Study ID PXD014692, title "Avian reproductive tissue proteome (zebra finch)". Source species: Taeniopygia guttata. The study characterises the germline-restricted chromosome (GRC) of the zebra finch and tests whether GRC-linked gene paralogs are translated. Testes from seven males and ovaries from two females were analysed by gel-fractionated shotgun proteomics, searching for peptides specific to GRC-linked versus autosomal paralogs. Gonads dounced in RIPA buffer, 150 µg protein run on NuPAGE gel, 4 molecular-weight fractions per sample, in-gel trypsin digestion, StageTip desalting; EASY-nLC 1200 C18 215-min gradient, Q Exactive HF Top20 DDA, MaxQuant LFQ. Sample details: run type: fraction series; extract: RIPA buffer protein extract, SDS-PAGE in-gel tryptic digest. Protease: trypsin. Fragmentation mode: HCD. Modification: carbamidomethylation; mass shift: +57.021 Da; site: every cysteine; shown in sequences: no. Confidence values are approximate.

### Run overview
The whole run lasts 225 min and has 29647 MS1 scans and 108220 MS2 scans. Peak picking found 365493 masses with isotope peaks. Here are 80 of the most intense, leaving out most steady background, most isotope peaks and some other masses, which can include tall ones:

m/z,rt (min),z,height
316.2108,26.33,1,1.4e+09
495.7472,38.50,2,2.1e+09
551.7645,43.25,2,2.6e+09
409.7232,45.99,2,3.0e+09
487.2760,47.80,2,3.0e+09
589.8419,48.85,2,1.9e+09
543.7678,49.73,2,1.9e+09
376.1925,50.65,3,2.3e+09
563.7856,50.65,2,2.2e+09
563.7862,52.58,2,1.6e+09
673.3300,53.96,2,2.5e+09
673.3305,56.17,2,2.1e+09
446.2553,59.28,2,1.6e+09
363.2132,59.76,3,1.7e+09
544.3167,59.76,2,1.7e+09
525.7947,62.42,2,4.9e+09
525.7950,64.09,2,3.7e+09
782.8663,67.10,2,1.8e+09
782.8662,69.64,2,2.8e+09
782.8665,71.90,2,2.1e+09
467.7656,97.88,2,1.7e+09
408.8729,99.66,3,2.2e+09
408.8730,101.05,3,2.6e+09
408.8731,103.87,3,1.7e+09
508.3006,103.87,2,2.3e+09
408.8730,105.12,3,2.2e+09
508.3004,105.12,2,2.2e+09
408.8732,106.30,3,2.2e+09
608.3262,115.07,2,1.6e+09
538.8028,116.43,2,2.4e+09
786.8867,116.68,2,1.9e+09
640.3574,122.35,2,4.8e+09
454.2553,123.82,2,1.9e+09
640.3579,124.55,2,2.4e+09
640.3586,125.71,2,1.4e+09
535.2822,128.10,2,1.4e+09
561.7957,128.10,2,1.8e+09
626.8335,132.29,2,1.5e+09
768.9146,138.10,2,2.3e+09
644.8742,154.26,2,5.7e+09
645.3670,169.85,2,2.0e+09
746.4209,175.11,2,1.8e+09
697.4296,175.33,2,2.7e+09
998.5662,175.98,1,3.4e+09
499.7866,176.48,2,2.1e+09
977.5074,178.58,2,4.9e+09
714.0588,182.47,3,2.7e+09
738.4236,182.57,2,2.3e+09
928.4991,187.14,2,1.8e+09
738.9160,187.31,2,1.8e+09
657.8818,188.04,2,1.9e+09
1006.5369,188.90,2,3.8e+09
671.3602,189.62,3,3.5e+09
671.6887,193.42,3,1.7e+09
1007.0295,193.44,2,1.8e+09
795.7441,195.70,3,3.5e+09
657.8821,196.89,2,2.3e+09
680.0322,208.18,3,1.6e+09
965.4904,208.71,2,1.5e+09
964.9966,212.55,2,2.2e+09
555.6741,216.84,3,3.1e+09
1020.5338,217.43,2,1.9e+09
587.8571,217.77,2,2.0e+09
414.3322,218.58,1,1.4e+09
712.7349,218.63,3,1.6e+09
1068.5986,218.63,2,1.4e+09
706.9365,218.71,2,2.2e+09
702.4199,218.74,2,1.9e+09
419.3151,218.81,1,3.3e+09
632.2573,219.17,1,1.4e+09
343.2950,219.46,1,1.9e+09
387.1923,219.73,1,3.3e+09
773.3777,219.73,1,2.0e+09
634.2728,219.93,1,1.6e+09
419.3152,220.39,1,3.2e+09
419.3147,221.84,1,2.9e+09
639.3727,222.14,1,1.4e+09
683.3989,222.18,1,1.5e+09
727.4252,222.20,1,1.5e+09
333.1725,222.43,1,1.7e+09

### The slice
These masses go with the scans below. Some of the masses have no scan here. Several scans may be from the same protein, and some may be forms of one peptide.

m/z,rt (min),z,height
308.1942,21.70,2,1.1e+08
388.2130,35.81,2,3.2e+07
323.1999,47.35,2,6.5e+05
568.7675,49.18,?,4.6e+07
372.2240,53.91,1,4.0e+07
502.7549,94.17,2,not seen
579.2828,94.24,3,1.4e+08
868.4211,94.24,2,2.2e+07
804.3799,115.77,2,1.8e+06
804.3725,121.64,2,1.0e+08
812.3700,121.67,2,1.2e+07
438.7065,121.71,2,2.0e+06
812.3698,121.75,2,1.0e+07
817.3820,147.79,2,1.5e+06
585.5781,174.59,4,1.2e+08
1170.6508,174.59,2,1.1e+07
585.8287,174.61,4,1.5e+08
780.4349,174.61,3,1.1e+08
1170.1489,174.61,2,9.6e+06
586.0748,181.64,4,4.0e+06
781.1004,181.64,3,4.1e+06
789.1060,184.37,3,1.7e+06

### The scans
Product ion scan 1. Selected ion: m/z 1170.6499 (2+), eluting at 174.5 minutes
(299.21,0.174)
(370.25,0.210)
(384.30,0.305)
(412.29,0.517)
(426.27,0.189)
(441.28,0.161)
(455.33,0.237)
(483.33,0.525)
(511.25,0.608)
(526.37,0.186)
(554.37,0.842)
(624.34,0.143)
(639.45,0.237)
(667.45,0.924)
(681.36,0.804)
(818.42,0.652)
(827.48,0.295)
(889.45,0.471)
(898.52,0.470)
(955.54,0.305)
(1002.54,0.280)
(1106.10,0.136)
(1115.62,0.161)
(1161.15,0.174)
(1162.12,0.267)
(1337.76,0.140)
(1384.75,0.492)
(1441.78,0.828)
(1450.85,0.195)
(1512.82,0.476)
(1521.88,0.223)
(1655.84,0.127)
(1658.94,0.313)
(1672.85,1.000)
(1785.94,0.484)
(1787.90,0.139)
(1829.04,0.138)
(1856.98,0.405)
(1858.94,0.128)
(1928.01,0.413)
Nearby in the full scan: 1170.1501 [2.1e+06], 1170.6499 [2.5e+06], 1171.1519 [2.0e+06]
Fragment ions: 299.21 b(3); 384.30 a(4); 412.29 b(4); 455.33 a(5); 483.33 b(5); 511.25 y(5); 526.37 a(6); 554.37 b(6); 624.34 y(6); 639.45 a(7); 667.45 b(7); 681.36 y(7); 818.42 y(8); 827.48 b(8); 889.45 y(9); 898.52 b(9); 955.54 b(10); 1002.54 y(10); 1106.10 y(23)++; 1115.62 y(11); 1161.15 precursor-H2O++; 1337.76 b(14); 1384.75 y(14); 1441.78 y(15); 1450.85 b(15); 1512.82 y(16); 1521.88 b(16); 1658.94 b(17); 1672.85 y(17); 1785.94 y(18); 1829.04 b(19); 1856.98 y(19); 1928.01 y(20)
Likeliest peptide: KGLIAAICAGPTALLAHGIGYGSK isolated at M+1
P(correct): 0.99
Protein: protein deglycase (PARK7, B5G3Z6)

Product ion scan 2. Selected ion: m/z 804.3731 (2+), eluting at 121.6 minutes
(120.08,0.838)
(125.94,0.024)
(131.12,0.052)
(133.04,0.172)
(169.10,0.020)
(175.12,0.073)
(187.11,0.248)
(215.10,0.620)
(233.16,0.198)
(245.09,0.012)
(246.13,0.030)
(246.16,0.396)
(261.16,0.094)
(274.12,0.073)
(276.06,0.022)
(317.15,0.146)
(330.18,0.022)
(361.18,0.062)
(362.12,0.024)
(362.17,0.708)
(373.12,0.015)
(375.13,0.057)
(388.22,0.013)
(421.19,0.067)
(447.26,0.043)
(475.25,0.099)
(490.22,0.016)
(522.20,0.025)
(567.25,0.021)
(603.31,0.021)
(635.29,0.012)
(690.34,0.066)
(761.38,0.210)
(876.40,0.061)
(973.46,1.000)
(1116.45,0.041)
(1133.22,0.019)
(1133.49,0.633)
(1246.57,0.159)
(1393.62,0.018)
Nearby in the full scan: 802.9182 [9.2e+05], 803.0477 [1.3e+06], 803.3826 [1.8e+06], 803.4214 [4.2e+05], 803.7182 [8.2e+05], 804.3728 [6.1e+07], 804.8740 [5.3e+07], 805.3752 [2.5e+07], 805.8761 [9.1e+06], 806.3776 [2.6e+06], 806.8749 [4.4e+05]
Fragment ions: 120.08 imm(F); 133.04 imm(C(cam)); 175.12 y(1); 187.11 a(2); 215.10 b(2); 233.16 internal-FI-CO; 246.13 internal-IC-CO; 246.16 y(2); 261.16 internal-FI; 274.12 internal-IC; 361.18 y(3); 362.17 b(3); 373.12 internal-CPD; 421.19 internal-FIC; 447.26 a(4); 475.25 b(4); 567.25 y(10)++; 603.31 y(5); 635.29 b(5); 690.34 y(6); 761.38 y(7); 876.40 y(8); 973.46 y(9); 1116.45 y(10)-NH3; 1133.49 y(10); 1246.57 y(11); 1393.62 y(12)
Likeliest peptide: DVFICPDASLEDAR
P(correct): 0.99
Protein: protein deglycase (PARK7, B5G3Z6)

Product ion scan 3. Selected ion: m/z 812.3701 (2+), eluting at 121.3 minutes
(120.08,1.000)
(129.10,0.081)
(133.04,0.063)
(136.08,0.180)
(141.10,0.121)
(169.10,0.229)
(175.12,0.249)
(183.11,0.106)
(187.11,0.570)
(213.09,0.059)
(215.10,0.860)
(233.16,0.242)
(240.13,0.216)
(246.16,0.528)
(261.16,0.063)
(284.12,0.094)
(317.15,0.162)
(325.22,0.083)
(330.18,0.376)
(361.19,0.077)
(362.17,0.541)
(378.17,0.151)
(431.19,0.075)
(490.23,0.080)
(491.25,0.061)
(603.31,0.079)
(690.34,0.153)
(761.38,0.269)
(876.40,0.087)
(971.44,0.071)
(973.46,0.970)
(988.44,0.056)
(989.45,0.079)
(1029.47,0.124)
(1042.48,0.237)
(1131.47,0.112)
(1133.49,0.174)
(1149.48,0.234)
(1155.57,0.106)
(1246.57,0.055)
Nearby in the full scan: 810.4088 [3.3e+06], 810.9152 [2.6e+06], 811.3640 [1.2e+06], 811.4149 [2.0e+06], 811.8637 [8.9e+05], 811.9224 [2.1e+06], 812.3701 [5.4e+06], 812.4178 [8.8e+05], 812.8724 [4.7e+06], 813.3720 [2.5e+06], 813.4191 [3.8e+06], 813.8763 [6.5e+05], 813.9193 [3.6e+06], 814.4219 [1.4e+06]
Fragment ions: no assignments
Likeliest peptide: unidentified

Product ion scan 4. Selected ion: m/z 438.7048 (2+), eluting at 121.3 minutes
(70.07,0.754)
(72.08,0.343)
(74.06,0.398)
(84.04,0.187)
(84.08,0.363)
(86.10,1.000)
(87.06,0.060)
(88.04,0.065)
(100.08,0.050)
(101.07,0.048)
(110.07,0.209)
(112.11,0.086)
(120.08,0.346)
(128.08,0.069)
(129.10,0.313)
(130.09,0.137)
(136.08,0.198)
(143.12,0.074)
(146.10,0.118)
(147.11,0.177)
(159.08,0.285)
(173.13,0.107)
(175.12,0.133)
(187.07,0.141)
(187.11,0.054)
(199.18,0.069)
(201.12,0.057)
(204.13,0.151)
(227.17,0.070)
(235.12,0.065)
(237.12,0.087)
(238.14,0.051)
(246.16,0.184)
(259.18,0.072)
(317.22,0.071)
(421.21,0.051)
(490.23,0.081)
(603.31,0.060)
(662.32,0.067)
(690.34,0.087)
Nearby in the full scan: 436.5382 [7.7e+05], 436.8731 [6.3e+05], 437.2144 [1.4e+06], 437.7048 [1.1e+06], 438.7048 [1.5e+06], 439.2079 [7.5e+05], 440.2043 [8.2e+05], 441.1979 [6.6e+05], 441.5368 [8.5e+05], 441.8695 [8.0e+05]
Against scan 2, the neutral mass is about 731.34 Da lighter. Recurring here: scan 2's y(1), y(2), y(5) and y(6).
Fragment ions: 84.04 imm(E-H2O); 86.10 imm(L/I); 88.04 a(1); 159.08 a(2); 175.12 y(1); 187.07 b(2); 246.16 y(2); 490.23 y(4); 603.31 y(5); 690.34 y(6)
Likeliest peptide: DASLEDAR
P(correct): 0.85
Protein: protein deglycase (PARK7, B5G3Z6)

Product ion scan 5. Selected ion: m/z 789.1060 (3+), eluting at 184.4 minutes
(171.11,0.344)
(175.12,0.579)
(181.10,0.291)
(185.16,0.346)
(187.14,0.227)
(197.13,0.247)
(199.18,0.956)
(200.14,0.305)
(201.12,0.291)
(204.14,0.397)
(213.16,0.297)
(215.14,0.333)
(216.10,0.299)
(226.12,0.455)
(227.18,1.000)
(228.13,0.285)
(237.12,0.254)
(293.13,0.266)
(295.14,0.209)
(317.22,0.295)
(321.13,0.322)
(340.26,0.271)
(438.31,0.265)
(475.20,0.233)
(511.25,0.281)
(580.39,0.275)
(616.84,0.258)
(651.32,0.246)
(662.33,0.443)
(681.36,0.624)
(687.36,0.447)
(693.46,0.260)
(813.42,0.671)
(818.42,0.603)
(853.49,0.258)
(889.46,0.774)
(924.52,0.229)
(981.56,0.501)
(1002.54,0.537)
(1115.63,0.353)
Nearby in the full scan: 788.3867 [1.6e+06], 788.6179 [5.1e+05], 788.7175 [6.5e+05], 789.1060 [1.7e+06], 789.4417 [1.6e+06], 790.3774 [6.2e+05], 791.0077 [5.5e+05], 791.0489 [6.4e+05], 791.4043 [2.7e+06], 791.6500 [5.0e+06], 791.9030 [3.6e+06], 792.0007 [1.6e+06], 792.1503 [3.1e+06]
Fragment ions: 226.12 internal-AGP; 228.13 internal-GIG; 438.31 b(4); 511.25 y(5); 616.84 b(13)-H2O++; 681.36 y(7); 693.46 b(7); 818.42 y(8); 853.49 b(8); 889.46 y(9); 924.52 b(9); 981.56 b(10); 1002.54 y(10); 1115.63 y(11)
Likeliest peptide: [Delta:H(2)C(2)]-KGLIAAICAGPTALLAHGIGYGSK
P(correct): 0.30
Protein: protein deglycase (PARK7, B5G3Z6), if the peptide is right

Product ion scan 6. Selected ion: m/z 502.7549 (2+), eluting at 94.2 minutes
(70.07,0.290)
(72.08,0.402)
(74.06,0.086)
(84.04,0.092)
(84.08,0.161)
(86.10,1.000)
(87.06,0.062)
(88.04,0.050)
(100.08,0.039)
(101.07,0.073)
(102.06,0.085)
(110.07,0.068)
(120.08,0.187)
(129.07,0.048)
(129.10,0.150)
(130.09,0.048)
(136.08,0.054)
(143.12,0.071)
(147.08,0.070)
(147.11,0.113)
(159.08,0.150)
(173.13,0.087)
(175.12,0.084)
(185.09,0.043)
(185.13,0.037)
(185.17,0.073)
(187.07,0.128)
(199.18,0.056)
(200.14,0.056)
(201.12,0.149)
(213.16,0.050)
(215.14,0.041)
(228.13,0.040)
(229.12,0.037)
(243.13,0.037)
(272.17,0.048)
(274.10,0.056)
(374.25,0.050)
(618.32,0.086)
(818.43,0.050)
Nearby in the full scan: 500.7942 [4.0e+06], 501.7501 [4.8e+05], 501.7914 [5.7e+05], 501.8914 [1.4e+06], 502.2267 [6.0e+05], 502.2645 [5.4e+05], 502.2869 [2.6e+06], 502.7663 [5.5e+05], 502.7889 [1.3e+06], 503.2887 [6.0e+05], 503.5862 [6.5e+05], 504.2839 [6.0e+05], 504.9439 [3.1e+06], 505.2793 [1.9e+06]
Against scan 4, the neutral mass is about 128.10 Da heavier. Shared peaks include that scan's b(2). Shifted by that mass: scan 4's y(2) to 374.25 (y(3) here), y(4) to 618.32 (y(5) here), y(6) to 818.43 (y(7) here).
Fragment ions: 84.04 imm(E-H2O); 84.08 imm(K-NH3); 86.10 imm(L/I); 88.04 a(1); 102.06 imm(E); 129.10 y(1)-H2O; 130.09 y(1)-NH3; 147.11 y(1); 159.08 a(2); 187.07 b(2); 274.10 b(3); 374.25 y(3); 618.32 y(5); 818.43 y(7)
Likeliest peptide: DASLEDARK
P(correct): 0.65
Protein: protein deglycase (PARK7, B5G3Z6), if the peptide is right

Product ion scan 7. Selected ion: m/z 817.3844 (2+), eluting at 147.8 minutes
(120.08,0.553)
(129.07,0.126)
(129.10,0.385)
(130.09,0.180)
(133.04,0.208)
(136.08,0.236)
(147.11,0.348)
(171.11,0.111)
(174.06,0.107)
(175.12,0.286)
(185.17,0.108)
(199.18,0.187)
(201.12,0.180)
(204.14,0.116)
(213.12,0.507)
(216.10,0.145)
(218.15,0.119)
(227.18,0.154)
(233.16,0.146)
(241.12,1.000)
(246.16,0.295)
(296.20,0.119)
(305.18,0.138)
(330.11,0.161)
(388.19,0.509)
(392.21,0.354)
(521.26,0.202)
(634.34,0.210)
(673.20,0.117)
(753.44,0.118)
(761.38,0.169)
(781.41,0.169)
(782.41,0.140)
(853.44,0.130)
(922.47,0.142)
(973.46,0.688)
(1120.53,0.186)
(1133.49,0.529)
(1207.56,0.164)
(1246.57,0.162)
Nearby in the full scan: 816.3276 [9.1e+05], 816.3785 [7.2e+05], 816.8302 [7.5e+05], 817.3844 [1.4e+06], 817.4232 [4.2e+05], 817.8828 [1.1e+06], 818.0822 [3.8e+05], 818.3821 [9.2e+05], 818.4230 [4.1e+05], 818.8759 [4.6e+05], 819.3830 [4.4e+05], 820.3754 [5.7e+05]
Relative to scan 2, the neutral mass is about 26.02 Da heavier. Recurring here: that scan's y(1), y(2), y(7), y(9), y(10) and y(11). Moved by the same mass: scan 2's b(2) to 241.12, b(3) to 388.19.
Fragment ions: 120.08 imm(F); 133.04 imm(C(cam)); 175.12 y(1); 201.12 internal-SL; 213.12 a(2); 241.12 b(2); 246.16 y(2); 388.19 b(3); 761.38 y(7); 973.46 y(9); 1133.49 y(10); 1246.57 y(11)
Likeliest peptide: [Delta:H(2)C(2)]-DVFICPDASLEDAR
P(correct): 0.75
Protein: protein deglycase (PARK7, B5G3Z6), if the peptide is right

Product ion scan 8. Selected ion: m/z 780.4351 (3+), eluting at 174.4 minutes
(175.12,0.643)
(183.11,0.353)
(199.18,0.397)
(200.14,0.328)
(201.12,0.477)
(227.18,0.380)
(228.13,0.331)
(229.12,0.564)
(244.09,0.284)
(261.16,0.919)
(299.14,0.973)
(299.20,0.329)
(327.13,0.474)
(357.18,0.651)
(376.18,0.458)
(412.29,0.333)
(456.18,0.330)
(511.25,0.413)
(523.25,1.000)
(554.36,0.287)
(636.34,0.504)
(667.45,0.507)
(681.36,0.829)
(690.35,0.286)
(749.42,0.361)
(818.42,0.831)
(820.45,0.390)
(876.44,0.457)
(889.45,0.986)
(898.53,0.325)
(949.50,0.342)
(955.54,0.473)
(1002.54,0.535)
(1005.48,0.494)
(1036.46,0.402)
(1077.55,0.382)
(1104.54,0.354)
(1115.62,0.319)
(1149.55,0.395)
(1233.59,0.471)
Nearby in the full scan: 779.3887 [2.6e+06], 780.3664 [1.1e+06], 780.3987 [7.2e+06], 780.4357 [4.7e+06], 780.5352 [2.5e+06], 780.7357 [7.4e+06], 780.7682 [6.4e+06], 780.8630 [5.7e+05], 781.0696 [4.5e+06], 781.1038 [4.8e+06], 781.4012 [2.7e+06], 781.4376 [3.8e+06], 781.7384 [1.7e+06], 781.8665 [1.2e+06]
Fragment ions: 228.13 internal-GIG; 299.20 b(3); 412.29 b(4); 511.25 y(5); 554.36 b(6); 667.45 b(7); 681.36 y(7); 818.42 y(8); 889.45 y(9); 898.53 b(9); 955.54 b(10); 1002.54 y(10); 1115.62 y(11)
Likeliest peptide: KGLIAAICAGPTALLAHGIGYGSK
P(correct): 0.99
Protein: protein deglycase (PARK7, B5G3Z6)

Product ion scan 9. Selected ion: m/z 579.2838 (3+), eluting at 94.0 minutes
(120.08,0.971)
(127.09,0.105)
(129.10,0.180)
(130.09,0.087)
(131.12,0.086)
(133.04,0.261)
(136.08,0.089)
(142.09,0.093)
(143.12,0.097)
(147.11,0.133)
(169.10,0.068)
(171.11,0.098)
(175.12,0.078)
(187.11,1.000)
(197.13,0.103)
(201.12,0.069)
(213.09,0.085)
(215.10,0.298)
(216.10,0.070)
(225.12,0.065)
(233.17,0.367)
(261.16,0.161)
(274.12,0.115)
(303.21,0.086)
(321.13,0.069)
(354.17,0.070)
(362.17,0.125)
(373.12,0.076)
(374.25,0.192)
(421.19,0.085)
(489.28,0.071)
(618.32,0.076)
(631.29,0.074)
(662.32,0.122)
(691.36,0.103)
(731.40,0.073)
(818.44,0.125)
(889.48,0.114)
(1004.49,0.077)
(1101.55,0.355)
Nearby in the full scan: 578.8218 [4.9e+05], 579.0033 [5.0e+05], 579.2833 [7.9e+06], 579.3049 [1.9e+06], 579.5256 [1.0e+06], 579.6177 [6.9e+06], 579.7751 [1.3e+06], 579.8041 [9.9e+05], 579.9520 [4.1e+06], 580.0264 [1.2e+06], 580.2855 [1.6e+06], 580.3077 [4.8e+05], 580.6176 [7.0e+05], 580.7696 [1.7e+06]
Against scan 2, the neutral mass is about 128.10 Da heavier. The peaks in common include scan 2's b(2) and b(3). Moved by the same mass: that scan's y(1) to 303.21 (y(2) here), y(2) to 374.25 (y(3) here), y(3) to 489.28 (y(4) here), y(5) to 731.40 (y(6) here), y(6) to 818.44 (y(7) here).
Fragment ions: 120.08 imm(F); 129.10 y(1)-H2O; 130.09 y(1)-NH3; 133.04 imm(C(cam)); 147.11 y(1); 187.11 a(2); 201.12 internal-SL; 213.09 internal-PD; 215.10 b(2); 233.17 internal-FI-CO; 261.16 internal-FI; 274.12 internal-IC; 303.21 y(2); 362.17 b(3); 373.12 internal-CPD; 374.25 y(3); 421.19 internal-FIC; 489.28 y(4); 618.32 y(5); 631.29 y(11)++; 731.40 y(6); 818.44 y(7); 889.48 y(8); 1004.49 y(9); 1101.55 y(10)
Likeliest peptide: DVFICPDASLEDARK
P(correct): 0.99
Protein: protein deglycase (PARK7, B5G3Z6)

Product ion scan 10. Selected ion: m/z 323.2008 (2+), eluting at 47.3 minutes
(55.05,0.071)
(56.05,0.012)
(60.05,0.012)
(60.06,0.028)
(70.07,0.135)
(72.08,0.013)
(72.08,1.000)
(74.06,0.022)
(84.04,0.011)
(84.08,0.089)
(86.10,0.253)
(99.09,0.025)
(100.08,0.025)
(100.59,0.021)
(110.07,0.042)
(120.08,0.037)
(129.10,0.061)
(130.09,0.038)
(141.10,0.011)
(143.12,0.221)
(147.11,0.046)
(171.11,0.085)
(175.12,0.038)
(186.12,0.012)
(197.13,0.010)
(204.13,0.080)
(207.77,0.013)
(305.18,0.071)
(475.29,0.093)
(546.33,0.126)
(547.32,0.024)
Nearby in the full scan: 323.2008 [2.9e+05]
Fragment ions: 72.08 imm(V); 74.06 imm(T); 84.08 imm(K-NH3); 86.10 imm(L/I); 129.10 y(1)-H2O; 130.09 y(1)-NH3; 143.12 a(2); 147.11 y(1); 171.11 b(2); 186.12 y(2)-H2O; 204.13 y(2); 305.18 y(3); 475.29 y(5); 546.33 y(6)
Likeliest peptide: VAGLTGK
P(correct): 0.99
Protein: protein deglycase (PARK7, B5G3Z6)

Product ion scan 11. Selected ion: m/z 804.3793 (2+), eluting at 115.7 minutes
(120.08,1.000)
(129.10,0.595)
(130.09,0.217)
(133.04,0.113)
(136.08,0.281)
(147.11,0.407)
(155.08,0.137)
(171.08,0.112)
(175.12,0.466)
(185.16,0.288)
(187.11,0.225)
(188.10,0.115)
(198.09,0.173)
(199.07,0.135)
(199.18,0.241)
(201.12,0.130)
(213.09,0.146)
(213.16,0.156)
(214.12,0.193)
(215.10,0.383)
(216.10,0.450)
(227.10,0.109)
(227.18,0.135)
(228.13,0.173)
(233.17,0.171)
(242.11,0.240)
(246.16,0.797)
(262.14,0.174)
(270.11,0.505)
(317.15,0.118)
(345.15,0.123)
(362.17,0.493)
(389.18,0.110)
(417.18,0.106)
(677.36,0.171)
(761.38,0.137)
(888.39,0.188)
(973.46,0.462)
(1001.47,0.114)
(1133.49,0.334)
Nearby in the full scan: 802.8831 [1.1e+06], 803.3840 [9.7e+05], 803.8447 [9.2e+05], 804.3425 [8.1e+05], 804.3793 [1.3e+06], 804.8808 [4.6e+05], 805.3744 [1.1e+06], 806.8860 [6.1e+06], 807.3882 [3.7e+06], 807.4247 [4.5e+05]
Same precursor as scan 2, but 6 min earlier. The peaks in common include scan 2's b(2), b(3), y(1), y(2), y(7), y(9) and y(10).
Fragment ions: 120.08 imm(F); 133.04 imm(C(cam)); 175.12 y(1); 187.11 a(2); 201.12 internal-SL; 213.09 internal-PD; 215.10 b(2); 246.16 y(2); 362.17 b(3); 761.38 y(7); 973.46 y(9); 1133.49 y(10)
Likeliest peptide: DVFICPDASLEDAR
P(correct): 0.90
Protein: protein deglycase (PARK7, B5G3Z6)

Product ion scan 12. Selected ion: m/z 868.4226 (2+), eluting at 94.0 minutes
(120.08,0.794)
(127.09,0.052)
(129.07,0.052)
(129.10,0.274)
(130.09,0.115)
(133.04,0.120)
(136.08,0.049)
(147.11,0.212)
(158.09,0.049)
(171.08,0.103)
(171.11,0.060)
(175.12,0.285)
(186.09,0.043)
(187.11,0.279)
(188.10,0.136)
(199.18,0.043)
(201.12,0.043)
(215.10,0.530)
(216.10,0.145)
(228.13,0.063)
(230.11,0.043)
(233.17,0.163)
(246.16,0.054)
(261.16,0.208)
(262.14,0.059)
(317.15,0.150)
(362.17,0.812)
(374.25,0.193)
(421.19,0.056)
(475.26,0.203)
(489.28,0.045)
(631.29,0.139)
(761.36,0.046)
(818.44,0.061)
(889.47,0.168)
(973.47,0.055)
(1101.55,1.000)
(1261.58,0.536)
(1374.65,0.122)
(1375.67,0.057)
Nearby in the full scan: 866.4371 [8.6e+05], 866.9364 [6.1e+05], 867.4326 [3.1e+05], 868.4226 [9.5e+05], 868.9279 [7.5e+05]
Same neutral mass as scan 9, in a different charge state and at about the same time. The peaks in common include that scan's b(3), y(1), y(3), y(4), y(7), y(8), y(10) and y(11)++.
Fragment ions: 120.08 imm(F); 129.10 y(1)-H2O; 130.09 y(1)-NH3; 133.04 imm(C(cam)); 147.11 y(1); 187.11 a(2); 201.12 internal-SL; 215.10 b(2); 233.17 internal-FI-CO; 261.16 internal-FI; 362.17 b(3); 374.25 y(3); 421.19 internal-FIC; 475.26 b(4); 489.28 y(4); 631.29 y(11)++; 818.44 y(7); 889.47 y(8); 1101.55 y(10); 1261.58 y(11)
Likeliest peptide: DVFICPDASLEDARK
P(correct): 0.99
Protein: protein deglycase (PARK7, B5G3Z6)

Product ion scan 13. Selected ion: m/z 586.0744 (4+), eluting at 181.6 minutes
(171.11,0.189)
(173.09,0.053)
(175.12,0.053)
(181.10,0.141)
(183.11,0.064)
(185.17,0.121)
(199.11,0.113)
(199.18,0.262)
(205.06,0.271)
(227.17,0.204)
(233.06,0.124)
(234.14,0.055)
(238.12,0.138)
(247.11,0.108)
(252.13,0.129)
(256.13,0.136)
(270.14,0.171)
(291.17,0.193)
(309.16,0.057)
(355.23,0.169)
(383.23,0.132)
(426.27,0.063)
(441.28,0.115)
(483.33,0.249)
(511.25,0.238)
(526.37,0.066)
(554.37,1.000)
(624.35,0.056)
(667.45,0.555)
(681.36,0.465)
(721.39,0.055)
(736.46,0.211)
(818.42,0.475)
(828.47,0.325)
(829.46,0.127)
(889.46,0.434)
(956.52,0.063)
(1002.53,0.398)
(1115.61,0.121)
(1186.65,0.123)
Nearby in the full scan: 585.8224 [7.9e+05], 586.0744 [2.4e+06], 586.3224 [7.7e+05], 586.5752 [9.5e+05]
Fragment ions: 171.11 internal-GL; 173.09 internal-TA; 181.10 internal-PT-H2O; 199.11 internal-PT; 199.18 internal-LI-CO; 227.17 internal-LI; 234.14 y(2); 252.13 internal-PTA-H2O; 256.13 y(5)++; 270.14 internal-PTA; 291.17 y(3); 355.23 internal-GLIA; 383.23 internal-PTAL; 483.33 b(5); 511.25 y(5); 526.37 a(6); 554.37 b(6); 667.45 b(7); 681.36 y(7); 721.39 y(15)++; 818.42 y(8); 889.46 y(9); 1002.53 y(10); 1115.61 y(11); 1186.65 y(12)
Likeliest peptide: KGLIAAICAGPTALLAHGIGYGSK isolated at M+2
P(correct): 0.90
Protein: protein deglycase (PARK7, B5G3Z6)

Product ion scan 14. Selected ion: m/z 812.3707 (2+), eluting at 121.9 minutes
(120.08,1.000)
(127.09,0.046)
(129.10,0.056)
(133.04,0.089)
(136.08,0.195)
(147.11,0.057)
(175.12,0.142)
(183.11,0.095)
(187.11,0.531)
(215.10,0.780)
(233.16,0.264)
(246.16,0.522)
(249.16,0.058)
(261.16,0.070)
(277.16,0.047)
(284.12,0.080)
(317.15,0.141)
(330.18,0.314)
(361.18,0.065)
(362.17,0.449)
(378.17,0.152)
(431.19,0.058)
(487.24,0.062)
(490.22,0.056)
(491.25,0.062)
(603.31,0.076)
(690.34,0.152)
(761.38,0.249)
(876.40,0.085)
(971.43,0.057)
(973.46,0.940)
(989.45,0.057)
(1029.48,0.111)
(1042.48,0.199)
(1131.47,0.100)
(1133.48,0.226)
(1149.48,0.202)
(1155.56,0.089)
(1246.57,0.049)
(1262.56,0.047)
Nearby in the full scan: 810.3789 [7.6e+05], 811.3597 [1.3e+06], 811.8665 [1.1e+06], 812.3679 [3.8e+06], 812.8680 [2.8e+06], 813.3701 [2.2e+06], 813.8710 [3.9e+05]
Fragment ions: no assignments
Likeliest peptide: no peptide assigned

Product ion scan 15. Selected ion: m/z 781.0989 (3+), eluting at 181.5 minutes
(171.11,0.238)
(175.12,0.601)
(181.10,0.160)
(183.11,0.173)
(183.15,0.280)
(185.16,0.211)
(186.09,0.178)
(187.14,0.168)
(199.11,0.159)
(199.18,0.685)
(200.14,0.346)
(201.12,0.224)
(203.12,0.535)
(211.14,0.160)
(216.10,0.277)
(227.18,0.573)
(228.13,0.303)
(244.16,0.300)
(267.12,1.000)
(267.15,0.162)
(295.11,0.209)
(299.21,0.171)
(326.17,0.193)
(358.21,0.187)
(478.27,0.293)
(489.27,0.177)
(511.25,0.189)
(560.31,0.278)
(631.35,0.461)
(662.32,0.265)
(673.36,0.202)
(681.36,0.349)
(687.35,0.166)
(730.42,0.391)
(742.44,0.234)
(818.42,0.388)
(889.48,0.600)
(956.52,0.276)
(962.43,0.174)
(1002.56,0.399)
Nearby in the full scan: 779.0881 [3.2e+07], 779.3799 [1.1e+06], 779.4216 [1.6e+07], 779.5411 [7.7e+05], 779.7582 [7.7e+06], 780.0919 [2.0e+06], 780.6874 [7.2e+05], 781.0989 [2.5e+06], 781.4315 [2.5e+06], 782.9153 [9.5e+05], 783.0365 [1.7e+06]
Fragment ions: 299.21 b(3); 478.27 b(10)++; 511.25 y(5); 681.36 y(7); 818.42 y(8)
Likeliest peptide: KGLIAAICAGPTALLAHGIGYGSK isolated at M+2
P(correct): 0.60
Protein: protein deglycase (PARK7, B5G3Z6), if the peptide is right

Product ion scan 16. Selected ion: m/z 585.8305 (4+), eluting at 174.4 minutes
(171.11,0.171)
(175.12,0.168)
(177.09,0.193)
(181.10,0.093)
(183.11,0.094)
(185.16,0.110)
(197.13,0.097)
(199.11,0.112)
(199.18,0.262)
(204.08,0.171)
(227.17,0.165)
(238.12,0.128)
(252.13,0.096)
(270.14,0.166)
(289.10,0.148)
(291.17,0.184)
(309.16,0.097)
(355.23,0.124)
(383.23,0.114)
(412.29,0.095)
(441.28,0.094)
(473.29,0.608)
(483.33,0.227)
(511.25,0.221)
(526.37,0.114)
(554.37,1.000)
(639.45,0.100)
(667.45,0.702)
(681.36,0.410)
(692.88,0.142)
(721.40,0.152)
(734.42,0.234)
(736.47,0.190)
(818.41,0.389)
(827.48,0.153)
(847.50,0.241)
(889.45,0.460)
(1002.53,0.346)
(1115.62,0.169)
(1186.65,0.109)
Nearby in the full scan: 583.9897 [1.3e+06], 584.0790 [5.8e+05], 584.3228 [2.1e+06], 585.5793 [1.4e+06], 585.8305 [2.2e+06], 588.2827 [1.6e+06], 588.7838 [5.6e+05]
Fragment ions: 171.11 internal-GL; 181.10 internal-PT-H2O; 199.11 internal-PT; 199.18 internal-LI-CO; 227.17 internal-LI; 252.13 internal-PTA-H2O; 270.14 internal-PTA; 289.10 internal-CAG; 291.17 y(3); 355.23 internal-GLIA; 383.23 internal-PTAL; 412.29 b(4); 483.33 b(5); 511.25 y(5); 526.37 a(6); 554.37 b(6); 639.45 a(7); 667.45 b(7); 681.36 y(7); 692.88 y(14)++; 721.40 y(15)++; 818.41 y(8); 827.48 b(8); 889.45 y(9); 1002.53 y(10); 1115.62 y(11); 1186.65 y(12)
Likeliest peptide: KGLIAAICAGPTALLAHGIGYGSK isolated at M+1
P(correct): 0.99
Protein: protein deglycase (PARK7, B5G3Z6)

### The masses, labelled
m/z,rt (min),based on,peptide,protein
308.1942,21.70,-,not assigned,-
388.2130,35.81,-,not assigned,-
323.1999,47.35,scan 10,VAGLTGK,PARK7
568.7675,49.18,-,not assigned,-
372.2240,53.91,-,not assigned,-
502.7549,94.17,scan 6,DASLEDARK (uncertain),"PARK7, if the peptide is right"
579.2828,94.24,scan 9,DVFICPDASLEDARK,PARK7
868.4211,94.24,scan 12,DVFICPDASLEDARK,PARK7
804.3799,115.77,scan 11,DVFICPDASLEDAR,PARK7
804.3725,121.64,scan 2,DVFICPDASLEDAR,PARK7
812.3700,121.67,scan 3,not assigned,-
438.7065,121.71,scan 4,DASLEDAR,PARK7
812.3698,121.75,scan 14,not assigned,-
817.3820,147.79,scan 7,[Delta:H(2)C(2)]-DVFICPDASLEDAR (uncertain),"PARK7, if the peptide is right"
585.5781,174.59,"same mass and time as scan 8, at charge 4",KGLIAAICAGPTALLAHGIGYGSK,PARK7
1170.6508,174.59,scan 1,KGLIAAICAGPTALLAHGIGYGSK isolated at M+1,PARK7
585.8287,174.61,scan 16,KGLIAAICAGPTALLAHGIGYGSK isolated at M+1,PARK7
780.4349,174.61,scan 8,KGLIAAICAGPTALLAHGIGYGSK,PARK7
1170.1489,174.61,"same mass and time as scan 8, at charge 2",KGLIAAICAGPTALLAHGIGYGSK,PARK7
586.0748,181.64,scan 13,KGLIAAICAGPTALLAHGIGYGSK isolated at M+2,PARK7
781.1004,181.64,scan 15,KGLIAAICAGPTALLAHGIGYGSK isolated at M+2 (uncertain),"PARK7, if the peptide is right"
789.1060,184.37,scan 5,[Delta:H(2)C(2)]-KGLIAAICAGPTALLAHGIGYGSK (only a guess),"PARK7, if the peptide is right"

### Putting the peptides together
- Scans 1, 2, 4, 8, 9, 10, 11, 12, 13 and 16: 5 peptides of protein deglycase (PARK7, B5G3Z6). These scans cover residues 35-41, 49-63 and 99-122 of its 189 residues. Scans 5, 6, 7 and 15 may belong here too.